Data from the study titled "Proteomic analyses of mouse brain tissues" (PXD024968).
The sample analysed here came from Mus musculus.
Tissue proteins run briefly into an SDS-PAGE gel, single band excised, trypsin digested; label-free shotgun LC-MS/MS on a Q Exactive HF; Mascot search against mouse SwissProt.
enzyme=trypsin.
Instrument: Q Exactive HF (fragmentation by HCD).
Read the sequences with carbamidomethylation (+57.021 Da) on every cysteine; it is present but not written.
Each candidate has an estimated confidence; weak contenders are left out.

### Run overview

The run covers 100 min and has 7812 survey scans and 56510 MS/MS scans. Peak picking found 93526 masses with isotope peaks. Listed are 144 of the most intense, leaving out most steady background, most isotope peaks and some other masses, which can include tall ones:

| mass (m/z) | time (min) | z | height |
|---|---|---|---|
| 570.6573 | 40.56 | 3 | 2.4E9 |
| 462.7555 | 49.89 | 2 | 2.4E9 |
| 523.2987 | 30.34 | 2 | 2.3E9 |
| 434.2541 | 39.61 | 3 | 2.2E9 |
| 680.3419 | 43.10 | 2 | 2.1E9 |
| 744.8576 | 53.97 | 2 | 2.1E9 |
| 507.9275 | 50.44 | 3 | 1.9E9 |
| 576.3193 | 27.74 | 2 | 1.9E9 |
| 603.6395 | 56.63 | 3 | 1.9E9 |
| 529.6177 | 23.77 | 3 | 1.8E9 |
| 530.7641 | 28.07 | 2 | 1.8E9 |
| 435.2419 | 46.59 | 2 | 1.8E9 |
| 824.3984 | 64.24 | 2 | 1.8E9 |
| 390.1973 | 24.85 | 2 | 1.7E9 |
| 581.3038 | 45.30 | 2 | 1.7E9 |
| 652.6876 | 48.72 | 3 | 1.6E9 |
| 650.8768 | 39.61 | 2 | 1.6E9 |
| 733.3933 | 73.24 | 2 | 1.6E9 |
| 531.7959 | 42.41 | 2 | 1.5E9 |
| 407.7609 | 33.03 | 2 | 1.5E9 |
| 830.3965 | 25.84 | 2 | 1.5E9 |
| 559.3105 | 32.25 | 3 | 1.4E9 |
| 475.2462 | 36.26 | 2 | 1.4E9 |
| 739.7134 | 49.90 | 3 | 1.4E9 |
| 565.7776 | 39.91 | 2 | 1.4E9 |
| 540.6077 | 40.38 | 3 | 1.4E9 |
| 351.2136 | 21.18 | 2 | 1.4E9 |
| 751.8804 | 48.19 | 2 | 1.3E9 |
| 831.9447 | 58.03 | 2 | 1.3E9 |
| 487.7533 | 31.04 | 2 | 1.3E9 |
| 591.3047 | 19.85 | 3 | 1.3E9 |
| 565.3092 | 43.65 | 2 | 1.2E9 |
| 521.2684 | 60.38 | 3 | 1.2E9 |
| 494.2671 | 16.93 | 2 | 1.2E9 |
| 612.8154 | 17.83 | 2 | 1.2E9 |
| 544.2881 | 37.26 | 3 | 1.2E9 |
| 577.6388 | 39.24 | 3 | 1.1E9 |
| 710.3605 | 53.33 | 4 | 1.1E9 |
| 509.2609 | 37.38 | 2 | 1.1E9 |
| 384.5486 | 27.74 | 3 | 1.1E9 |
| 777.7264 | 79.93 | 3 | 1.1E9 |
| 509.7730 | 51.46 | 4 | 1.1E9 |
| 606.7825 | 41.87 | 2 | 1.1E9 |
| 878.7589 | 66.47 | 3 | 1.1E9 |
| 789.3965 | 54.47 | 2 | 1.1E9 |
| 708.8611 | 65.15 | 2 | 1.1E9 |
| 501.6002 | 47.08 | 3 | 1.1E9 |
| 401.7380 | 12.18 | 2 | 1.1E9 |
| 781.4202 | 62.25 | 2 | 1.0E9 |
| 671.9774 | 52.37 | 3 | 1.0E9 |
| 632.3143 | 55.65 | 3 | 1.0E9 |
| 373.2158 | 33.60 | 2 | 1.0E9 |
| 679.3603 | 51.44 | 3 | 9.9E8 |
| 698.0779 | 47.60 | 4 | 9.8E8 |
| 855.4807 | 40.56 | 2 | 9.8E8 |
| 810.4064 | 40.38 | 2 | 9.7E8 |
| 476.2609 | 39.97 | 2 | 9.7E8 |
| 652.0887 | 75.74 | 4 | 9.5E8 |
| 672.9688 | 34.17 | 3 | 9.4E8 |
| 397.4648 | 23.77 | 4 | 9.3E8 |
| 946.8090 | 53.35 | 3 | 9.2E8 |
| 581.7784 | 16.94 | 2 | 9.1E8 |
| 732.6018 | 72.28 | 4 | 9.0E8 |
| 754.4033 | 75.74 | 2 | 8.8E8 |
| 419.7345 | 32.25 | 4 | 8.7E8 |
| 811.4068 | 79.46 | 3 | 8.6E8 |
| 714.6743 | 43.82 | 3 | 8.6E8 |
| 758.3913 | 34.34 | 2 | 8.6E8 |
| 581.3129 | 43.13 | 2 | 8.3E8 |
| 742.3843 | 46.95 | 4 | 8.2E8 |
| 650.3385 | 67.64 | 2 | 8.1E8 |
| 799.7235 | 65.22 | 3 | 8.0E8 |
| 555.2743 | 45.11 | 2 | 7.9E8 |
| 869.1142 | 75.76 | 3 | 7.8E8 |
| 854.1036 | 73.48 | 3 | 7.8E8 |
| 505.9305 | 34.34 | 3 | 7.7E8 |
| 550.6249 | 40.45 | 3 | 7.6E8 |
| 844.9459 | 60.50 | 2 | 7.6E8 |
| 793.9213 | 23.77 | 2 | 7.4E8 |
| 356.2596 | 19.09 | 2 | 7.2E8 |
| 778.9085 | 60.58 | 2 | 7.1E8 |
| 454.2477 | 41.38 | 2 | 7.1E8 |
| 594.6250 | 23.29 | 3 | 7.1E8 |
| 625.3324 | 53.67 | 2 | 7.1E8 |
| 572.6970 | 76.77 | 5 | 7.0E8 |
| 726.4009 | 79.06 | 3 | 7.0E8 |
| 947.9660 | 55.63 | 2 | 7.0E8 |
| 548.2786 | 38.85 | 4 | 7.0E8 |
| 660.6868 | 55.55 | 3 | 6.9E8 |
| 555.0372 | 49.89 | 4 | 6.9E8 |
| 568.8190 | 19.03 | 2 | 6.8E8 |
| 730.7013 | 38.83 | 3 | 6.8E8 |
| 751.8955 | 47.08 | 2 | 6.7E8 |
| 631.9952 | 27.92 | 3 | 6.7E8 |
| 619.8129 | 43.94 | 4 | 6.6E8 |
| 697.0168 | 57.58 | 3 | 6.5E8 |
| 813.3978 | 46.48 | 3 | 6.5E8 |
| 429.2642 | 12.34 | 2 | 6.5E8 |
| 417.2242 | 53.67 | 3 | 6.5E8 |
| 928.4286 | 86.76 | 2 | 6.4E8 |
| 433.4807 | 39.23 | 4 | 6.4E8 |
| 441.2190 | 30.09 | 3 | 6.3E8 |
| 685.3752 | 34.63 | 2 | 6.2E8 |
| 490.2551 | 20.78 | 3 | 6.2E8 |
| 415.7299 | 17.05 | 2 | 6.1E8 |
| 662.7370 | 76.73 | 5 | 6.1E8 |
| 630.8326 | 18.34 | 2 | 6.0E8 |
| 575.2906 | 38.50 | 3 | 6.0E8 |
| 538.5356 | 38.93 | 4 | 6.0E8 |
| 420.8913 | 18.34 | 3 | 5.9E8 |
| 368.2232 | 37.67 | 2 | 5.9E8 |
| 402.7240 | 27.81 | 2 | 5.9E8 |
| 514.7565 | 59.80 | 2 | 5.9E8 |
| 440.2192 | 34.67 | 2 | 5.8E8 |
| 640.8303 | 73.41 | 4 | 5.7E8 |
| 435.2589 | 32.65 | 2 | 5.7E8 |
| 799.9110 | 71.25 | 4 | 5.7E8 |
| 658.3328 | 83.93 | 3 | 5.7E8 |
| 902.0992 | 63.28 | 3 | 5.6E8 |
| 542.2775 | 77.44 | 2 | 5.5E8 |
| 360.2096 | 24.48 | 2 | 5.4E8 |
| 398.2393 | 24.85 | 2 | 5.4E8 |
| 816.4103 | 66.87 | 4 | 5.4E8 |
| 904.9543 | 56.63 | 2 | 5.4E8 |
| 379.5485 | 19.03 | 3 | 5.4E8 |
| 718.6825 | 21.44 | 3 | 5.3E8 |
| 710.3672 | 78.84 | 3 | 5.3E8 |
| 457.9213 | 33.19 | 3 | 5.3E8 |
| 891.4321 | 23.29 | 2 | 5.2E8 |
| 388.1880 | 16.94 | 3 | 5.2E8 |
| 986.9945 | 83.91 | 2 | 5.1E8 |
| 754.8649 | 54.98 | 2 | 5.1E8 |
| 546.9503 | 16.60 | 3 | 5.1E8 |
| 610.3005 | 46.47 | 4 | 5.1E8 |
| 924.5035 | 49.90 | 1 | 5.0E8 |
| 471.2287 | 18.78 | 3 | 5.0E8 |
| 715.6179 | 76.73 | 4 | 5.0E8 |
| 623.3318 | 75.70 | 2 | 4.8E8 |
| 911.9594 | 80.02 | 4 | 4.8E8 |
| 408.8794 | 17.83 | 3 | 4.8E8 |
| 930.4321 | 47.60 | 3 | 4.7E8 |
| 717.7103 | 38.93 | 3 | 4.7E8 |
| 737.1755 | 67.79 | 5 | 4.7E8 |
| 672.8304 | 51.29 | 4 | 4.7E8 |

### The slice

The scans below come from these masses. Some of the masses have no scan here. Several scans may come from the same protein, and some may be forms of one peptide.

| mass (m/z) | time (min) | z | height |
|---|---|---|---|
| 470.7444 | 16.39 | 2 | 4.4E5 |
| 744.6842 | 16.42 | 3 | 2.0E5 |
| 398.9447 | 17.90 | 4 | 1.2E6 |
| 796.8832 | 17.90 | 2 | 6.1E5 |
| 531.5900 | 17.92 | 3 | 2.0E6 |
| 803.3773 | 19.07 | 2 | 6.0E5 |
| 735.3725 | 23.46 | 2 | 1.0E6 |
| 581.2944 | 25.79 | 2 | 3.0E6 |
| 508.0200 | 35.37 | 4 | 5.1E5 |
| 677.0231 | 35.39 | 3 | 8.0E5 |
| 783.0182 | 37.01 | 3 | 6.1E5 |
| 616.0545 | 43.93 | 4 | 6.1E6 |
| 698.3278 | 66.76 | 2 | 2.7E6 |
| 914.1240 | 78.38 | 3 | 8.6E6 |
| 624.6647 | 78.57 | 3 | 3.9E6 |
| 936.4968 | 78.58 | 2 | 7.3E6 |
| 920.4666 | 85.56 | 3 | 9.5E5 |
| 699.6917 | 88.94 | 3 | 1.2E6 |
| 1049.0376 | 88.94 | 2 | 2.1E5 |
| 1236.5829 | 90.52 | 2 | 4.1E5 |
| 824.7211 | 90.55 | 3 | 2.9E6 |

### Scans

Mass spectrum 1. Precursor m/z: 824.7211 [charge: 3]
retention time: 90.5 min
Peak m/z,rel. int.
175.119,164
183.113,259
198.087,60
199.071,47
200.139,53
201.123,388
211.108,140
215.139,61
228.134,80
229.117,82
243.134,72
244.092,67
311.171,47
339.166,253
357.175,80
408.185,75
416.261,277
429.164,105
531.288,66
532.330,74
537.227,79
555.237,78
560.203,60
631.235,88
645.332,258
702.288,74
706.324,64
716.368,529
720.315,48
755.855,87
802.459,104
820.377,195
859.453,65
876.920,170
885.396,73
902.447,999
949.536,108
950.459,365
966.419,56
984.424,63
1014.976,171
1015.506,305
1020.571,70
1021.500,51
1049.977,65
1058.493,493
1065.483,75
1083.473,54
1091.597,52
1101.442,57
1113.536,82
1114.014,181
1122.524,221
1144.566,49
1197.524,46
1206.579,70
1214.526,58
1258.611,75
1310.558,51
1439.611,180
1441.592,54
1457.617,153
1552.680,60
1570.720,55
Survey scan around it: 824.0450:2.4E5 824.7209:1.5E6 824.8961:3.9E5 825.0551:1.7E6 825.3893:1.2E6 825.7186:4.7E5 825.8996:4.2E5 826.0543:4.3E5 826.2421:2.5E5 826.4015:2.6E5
ID: EVQSEFIEVMNEIWANDQIR and a sodium ion in place of a proton (+21.982 Da), position not fixed by the fragments (0.90)
Protein: Trifunctional enzyme subunit alpha, mitochondrial (Hadha, Q8BMS1)
Matched peaks: y1 175.119, internal VQ-CO 200.139, a2 201.123, b2-H2O 211.108, internal EI-CO 215.139, internal VQ 228.134, b2 229.117, internal EI 243.134, internal NE 244.092, b3-H2O 339.166, b3 357.175, y3 416.261, y4 531.288, b5-H2O 555.237, y5 645.332, y6 716.368, b6 720.315, y13²⁺ 820.377, y14²⁺ 876.920, y7 902.447, y15²⁺ 950.459, b8-H2O 966.419, b8 984.424, y16²⁺ 1014.976, y17-NH3²⁺ 1049.977, y17²⁺ 1058.493, b9-H2O 1065.483, y18-H2O²⁺ 1113.536, y18-NH3²⁺ 1114.014, y18²⁺ 1122.524, y9 1144.566, b10-NH3 1197.524, b10 1214.526, y10 1258.611, b11-H2O 1310.558, b12-H2O 1439.611, b12 1457.617, b13-H2O 1552.680, b13 1570.720

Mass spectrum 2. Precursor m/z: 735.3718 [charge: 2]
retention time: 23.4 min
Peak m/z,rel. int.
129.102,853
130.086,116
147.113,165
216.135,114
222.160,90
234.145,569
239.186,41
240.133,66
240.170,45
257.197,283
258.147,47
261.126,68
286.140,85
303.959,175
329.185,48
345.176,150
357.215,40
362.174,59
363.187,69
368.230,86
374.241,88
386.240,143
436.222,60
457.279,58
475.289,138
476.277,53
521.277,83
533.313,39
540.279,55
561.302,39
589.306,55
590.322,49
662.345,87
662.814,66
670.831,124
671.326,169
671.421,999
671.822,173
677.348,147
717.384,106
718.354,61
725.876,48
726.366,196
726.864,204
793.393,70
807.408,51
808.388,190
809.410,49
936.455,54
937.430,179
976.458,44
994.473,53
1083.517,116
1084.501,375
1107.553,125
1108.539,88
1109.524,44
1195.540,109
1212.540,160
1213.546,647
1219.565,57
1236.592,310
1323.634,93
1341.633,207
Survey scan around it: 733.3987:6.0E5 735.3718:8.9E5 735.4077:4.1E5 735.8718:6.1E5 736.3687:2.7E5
ID: KKEFEMSNLQSK via the M+1 peak (0.90)
Protein: Myosin-4 (Myh4, Q5SX39) (or a close relative)
Matched peaks: y1-H2O 129.102, y1-NH3 130.086, y1 147.113, y2-H2O 216.135, y2 234.145, b2-H2O 239.186, b2-NH3 240.170, b2 257.197, internal LQS 329.185, y3-NH3 345.176, b3-H2O 368.230, b3 386.240, y4-H2O 457.279, y4 475.289, b4 533.313, b5 662.345, y11²⁺ 670.831, precursor-H2O²⁺ 725.876, precursor-NH3²⁺ 726.366, precursor-NH3²⁺ 13C 726.864, b6 793.393, y7 807.408, y8 936.455, b8-H2O 976.458, b8 994.473, y9 1083.517, b9 1107.553, y10-NH3 1195.540, y10 1212.540, y10 13C 1213.546, y11-NH3 1323.634

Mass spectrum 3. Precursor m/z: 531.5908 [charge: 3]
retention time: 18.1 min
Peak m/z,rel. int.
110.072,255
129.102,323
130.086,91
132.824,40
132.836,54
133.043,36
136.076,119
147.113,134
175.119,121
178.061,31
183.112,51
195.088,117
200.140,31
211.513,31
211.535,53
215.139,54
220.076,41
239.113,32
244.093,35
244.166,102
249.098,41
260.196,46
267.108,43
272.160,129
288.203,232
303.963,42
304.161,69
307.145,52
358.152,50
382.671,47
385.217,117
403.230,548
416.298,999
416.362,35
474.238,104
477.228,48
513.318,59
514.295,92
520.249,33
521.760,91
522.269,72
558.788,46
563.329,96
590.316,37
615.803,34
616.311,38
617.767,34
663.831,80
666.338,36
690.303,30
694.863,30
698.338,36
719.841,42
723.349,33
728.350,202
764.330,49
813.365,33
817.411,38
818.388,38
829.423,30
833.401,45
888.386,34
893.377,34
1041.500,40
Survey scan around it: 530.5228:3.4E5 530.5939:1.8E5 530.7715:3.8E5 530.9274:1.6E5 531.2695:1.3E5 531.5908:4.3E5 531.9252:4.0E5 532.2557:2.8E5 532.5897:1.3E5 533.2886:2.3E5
ID: HEERPDEHGFIAR (0.99)
Protein: Heat shock protein beta-6 (Hspb6, Q5EBG6)
Matched peaks: imm(H) 110.072, y1 175.119, a2 239.113, b2-H2O 249.098, b2 267.108, b6²⁺ 382.671, y5 563.329, b10²⁺ 617.767, y11²⁺ 663.831, y12-NH3²⁺ 719.841, y12²⁺ 728.350, b6 764.330, y7 829.423, b7 893.377, y9 1041.500

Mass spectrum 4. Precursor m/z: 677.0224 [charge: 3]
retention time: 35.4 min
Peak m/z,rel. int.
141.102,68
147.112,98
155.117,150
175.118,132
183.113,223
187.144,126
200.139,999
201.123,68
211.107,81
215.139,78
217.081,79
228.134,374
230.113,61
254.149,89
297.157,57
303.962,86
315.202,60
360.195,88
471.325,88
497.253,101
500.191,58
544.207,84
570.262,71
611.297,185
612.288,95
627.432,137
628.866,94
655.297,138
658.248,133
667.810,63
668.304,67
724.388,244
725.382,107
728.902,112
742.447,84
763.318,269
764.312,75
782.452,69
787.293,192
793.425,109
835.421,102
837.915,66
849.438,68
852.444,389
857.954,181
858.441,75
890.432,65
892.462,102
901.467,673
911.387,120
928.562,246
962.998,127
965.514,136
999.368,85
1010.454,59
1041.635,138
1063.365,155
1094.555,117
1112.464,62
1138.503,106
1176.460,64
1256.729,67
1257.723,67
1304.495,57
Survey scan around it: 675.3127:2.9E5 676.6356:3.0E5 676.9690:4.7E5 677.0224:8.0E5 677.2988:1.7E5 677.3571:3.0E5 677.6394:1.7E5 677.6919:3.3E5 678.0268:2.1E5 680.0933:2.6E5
ID: NLSEEAENTISVDRPVKK (0.99)
Protein: Calpain-3 (Capn3, Q64691)
Matched peaks: y1 147.112, internal LS-H2O 183.113, internal TI-CO 187.144, a2 200.139, internal LS 201.123, b2-NH3 211.107, internal TI 215.139, internal SE 217.081, b2 228.134, b3-H2O 297.157, y4 471.325, y5 627.432, y11²⁺ 628.866, y13²⁺ 728.902, y6 742.447, y14²⁺ 793.425, y15-NH3²⁺ 849.438, y15²⁺ 857.954, y16-H2O²⁺ 892.462, y16²⁺ 901.467, y8 928.562, y9 1041.635, y11 1256.729, y11 13C 1257.723

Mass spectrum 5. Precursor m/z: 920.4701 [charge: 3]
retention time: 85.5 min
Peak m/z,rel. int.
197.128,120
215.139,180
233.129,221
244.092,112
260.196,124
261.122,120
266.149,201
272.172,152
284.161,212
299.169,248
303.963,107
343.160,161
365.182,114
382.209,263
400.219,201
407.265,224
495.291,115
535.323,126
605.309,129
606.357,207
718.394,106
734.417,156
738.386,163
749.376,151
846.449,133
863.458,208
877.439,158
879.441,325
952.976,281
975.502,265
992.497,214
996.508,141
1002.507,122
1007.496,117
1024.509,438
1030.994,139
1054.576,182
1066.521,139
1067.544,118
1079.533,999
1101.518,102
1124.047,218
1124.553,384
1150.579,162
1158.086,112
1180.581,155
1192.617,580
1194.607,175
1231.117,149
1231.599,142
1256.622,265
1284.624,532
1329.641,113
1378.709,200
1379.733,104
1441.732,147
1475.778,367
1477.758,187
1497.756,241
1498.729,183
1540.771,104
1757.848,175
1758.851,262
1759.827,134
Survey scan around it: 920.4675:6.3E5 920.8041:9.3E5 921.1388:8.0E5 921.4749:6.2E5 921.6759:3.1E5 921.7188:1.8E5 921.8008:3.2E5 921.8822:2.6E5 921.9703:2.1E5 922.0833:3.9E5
ID: unidentified

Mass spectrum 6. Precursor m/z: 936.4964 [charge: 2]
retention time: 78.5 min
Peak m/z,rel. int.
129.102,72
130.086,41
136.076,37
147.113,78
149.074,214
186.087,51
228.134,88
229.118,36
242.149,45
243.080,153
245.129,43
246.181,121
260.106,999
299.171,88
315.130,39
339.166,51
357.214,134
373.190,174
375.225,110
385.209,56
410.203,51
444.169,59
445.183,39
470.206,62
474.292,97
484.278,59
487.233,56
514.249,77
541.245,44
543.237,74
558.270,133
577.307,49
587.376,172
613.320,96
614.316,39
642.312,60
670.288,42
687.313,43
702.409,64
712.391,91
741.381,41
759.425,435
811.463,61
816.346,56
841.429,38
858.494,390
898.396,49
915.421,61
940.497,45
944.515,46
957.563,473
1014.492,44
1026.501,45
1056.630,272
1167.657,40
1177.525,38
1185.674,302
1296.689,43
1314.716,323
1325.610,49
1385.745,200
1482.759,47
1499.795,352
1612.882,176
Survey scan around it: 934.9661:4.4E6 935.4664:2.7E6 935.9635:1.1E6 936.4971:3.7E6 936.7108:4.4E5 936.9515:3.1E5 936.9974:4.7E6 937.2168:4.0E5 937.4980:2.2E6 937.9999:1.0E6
ID: MQINAEEVVVGDLVEVK (0.99)
Protein: Sodium/potassium-transporting ATPase subunit alpha-2 (Atp1a2, Q6PIE5)
Matched peaks: y1-H2O 129.102, y1-NH3 130.086, y1 147.113, internal NA 186.087, internal IN 228.134, internal EV 229.118, internal QI 242.149, b2-NH3 243.080, y2 246.181, b2 260.106, internal INA 299.171, internal NAE 315.130, y3-H2O 357.214, b3 373.190, y3 375.225, internal VGDL 385.209, b4-NH3 470.206, y4 474.292, b4 487.233, b5-NH3 541.245, b5 558.270, y5 587.376, b6-NH3 670.288, b6 687.313, y6 702.409, y7 759.425, y8 858.494, b8-NH3 898.396, b8 915.421, y9 957.563, b9 1014.492, y10 1056.630, y11-H2O 1167.657, y11 1185.674, y12 1314.716, y13 1385.745, y14-NH3 1482.759, y14 1499.795, y15 1612.882

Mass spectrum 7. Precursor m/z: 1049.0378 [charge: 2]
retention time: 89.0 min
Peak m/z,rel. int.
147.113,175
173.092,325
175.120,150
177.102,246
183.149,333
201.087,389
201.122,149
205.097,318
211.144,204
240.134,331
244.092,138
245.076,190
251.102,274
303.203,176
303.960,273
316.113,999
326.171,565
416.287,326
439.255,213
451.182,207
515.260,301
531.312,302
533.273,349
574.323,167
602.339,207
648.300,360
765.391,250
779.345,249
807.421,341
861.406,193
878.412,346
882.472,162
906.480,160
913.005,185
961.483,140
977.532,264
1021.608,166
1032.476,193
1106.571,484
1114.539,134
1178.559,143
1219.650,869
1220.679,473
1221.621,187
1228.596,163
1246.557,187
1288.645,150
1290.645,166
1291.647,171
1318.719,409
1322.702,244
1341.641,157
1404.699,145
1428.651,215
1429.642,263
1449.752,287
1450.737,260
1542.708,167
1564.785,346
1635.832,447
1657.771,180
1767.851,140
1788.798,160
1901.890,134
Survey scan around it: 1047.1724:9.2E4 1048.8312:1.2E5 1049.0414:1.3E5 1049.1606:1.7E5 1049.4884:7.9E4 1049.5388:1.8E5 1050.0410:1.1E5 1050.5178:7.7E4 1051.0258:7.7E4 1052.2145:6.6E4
ID: GFEKADMVIEAVFEDLGVK (0.90)
Protein: Trifunctional enzyme subunit alpha, mitochondrial (Hadha, Q8BMS1)
Matched peaks: y1 147.113, internal EA-CO 173.092, a2 177.102, internal EA 201.087, b2 205.097, internal ED 245.076, y3 303.203, y4 416.287, b5-H2O 515.260, y5 531.312, b5 533.273, b6 648.300, b7 779.345, y7 807.421, b8 878.412, y16²⁺ 882.472, y8 906.480, y9 977.532, y10 1106.571, y11 1219.650, b12 1290.645, b12 13C 1291.647, y12 1318.719, y13 1449.752, y14 1564.785, y15 1635.832

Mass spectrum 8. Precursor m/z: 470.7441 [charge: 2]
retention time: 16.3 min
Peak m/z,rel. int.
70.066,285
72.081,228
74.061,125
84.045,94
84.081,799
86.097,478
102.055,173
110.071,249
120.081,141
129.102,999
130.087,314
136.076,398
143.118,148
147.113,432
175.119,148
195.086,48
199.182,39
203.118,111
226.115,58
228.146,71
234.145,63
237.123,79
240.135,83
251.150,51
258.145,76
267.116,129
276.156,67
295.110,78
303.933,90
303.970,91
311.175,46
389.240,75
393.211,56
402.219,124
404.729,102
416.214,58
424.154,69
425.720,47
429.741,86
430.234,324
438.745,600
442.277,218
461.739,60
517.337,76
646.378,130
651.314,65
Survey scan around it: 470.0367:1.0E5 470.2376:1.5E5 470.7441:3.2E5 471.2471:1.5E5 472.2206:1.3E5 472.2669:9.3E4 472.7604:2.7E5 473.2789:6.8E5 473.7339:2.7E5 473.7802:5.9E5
ID: M[+15.9949]FEKLEK (0.99)
Protein: Trifunctional enzyme subunit alpha, mitochondrial (Hadha, Q8BMS1)
Matched peaks: imm(E-H2O) 84.045, imm(K-NH3) 84.081, imm(L/I) 86.097, imm(E) 102.055, imm(F) 120.081, y1-H2O 129.102, y1-NH3 130.087, y1 147.113, y2-H2O 258.145, a2 267.116, y2 276.156, b2 295.110, y3 389.240, b3 424.154, precursor-CH4SO²⁺ 438.745, precursor-H2O²⁺ 461.739, y4 517.337, y5 646.378

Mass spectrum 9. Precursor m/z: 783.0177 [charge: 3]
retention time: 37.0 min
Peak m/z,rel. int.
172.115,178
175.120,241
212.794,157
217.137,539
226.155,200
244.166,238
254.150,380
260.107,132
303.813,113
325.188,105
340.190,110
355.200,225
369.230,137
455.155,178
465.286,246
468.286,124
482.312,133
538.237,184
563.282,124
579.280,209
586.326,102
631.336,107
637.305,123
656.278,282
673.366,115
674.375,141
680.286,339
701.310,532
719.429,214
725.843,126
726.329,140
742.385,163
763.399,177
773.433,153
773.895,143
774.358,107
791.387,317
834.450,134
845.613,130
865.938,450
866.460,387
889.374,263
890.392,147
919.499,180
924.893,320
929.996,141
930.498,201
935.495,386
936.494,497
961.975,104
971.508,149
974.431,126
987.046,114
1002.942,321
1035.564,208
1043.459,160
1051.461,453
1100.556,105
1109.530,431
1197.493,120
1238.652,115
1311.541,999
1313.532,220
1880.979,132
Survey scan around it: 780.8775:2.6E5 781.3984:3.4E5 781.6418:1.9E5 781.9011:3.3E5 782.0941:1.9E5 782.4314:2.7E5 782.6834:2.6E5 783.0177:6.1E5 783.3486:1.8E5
ID: MLPGVAGNSAHPGSFQDSGCSNR via the M+1 peak (0.90)
Protein: Transforming, acidic coiled-coil containing protein 2 (Tacc2, E9Q8T1)
Matched peaks: y1 175.120, a2 217.137, internal PGV 254.150, y4-NH3²⁺ 260.107, internal PGVA 325.188, y12²⁺ 656.278, y6 680.286, y21³⁺ 701.310, y17²⁺ 889.374, y18²⁺ 924.893, y19²⁺ 974.431, y20²⁺ 1002.942, y21²⁺ 1051.461, y12 1311.541

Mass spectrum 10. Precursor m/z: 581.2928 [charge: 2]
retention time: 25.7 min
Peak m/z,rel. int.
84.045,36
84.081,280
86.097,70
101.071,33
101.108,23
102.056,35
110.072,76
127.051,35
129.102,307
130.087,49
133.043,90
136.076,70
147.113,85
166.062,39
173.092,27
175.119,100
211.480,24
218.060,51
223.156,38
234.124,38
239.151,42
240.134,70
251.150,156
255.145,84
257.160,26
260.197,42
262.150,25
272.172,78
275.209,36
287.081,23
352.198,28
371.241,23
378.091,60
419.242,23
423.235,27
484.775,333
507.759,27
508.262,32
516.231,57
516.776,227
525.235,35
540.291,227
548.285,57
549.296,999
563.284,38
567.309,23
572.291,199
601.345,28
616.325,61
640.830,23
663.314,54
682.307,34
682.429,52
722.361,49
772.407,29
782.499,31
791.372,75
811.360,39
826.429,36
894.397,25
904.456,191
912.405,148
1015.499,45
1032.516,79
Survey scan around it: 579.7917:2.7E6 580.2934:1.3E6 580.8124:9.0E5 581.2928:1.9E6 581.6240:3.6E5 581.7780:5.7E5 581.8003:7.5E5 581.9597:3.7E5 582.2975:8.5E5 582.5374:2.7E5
ID: QQLEEEEKK via the M+1 peak (0.80)
Protein: Ceramide kinase (Cerk, Q8K4Q7), if the peptide is right
Matched peaks: imm(E-H2O) 84.045, imm(K-NH3) 84.081, imm(L/I) 86.097, a1 101.071, imm(K) 101.108, imm(E) 102.056, y1-H2O 129.102, y1-NH3 130.087, y1 147.113, y2 275.209, b3-H2O 352.198, y8-H2O²⁺ 507.759, y8-H2O²⁺ 13C 508.262, y6 791.372, y7 904.456, y8-NH3 1015.499, y8 1032.516

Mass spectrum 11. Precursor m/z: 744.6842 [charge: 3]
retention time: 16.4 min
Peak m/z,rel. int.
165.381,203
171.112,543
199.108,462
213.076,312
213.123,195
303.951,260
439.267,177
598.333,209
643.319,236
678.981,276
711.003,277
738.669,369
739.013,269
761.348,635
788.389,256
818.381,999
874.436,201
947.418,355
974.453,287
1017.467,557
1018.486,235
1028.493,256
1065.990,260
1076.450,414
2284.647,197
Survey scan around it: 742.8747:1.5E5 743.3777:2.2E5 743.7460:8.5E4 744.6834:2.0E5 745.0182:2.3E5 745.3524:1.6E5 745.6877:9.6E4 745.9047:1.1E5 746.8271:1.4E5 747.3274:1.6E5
ID: TPSAEGDKELKEEGPNSSSNR (0.90)
Protein: Transforming, acidic coiled-coil containing protein 2 (Tacc2, E9Q8T1)
Matched peaks: a2 171.112, b2 199.108, b12²⁺ 643.319, y20³⁺ 711.003, precursor-H2O³⁺ 738.669, precursor-NH3³⁺ 739.013, y7 761.348, y8 818.381, y9 947.418, y19²⁺ 1017.467, b10 1028.493, y20²⁺ 1065.990, y10 1076.450

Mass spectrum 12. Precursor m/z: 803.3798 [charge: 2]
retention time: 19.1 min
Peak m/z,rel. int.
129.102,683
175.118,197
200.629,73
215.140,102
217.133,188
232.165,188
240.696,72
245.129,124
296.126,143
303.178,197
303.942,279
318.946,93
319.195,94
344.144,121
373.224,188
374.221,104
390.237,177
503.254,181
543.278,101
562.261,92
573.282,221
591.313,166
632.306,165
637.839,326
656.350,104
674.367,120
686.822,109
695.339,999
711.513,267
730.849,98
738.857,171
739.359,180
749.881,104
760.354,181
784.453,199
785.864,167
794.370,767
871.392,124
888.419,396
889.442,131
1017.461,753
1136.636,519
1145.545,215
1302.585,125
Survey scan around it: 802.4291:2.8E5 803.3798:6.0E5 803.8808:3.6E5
ID: ESPFKEQQEEQAR (0.99)
Protein: Laminin subunit beta-1 (Lamb1, P02469)
Matched peaks: y1 175.118, internal PF-CO 217.133, internal PF 245.129, b3-H2O 296.126, internal PFK 373.224, y3 374.221, y4 503.254, y9²⁺ 573.282, y5 632.306, y11-NH3²⁺ 686.822, y11²⁺ 695.339, y12²⁺ 738.857, y12²⁺ 13C 739.359, y6 760.354, precursor-H2O²⁺ 794.370, y7-NH3 871.392, y7 888.419, y8 1017.461, y9 1145.545

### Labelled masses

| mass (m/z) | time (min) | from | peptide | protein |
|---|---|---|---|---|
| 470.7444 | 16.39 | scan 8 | M[+15.9949]FEKLEK | Hadha |
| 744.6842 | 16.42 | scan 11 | TPSAEGDKELKEEGPNSSSNR | Tacc2 |
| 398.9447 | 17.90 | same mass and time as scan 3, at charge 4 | HEERPDEHGFIAR | Hspb6 |
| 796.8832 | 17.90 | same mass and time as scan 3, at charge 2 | HEERPDEHGFIAR | Hspb6 |
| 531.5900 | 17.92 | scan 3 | HEERPDEHGFIAR | Hspb6 |
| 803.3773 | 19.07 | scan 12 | ESPFKEQQEEQAR | Lamb1 |
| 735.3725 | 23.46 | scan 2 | KKEFEMSNLQSK via the M+1 peak | Myh4 (or a close relative) |
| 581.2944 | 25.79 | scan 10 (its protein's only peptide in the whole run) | QQLEEEEKK via the M+1 peak (uncertain) | Cerk, if the peptide is right (rests on one peptide) |
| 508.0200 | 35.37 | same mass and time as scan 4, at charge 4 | NLSEEAENTISVDRPVKK | Capn3 |
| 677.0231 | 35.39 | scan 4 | NLSEEAENTISVDRPVKK | Capn3 |
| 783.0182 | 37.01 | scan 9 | MLPGVAGNSAHPGSFQDSGCSNR via the M+1 peak | Tacc2 |
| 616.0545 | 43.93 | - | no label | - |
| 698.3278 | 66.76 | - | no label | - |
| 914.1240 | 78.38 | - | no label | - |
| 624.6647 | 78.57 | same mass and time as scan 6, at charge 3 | MQINAEEVVVGDLVEVK | Atp1a2 |
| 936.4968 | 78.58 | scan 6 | MQINAEEVVVGDLVEVK | Atp1a2 |
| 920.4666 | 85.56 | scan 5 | no label | - |
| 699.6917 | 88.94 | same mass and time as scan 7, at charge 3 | GFEKADMVIEAVFEDLGVK | Hadha |
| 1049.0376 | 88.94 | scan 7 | GFEKADMVIEAVFEDLGVK | Hadha |
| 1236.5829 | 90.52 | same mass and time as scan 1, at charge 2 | EVQSEFIEVMNEIWANDQIR with a sodium ion in place of a proton (+21.982 Da) (unlocalised) | Hadha |
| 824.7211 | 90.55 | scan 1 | EVQSEFIEVMNEIWANDQIR and a sodium ion in place of a proton (+21.982 Da), position not fixed by the fragments | Hadha |

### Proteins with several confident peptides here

- Scans 1, 7 and 8: 3 peptides of Trifunctional enzyme subunit alpha, mitochondrial (Hadha, Q8BMS1). These scans cover residues 67-86, 126-132 and 437-455 of its 763 residues.
- Scans 9 and 11: 2 peptides of Transforming, acidic coiled-coil containing protein 2 (Tacc2, E9Q8T1). These scans cover residues 164-184 and 1663-1685 of its 2879 residues.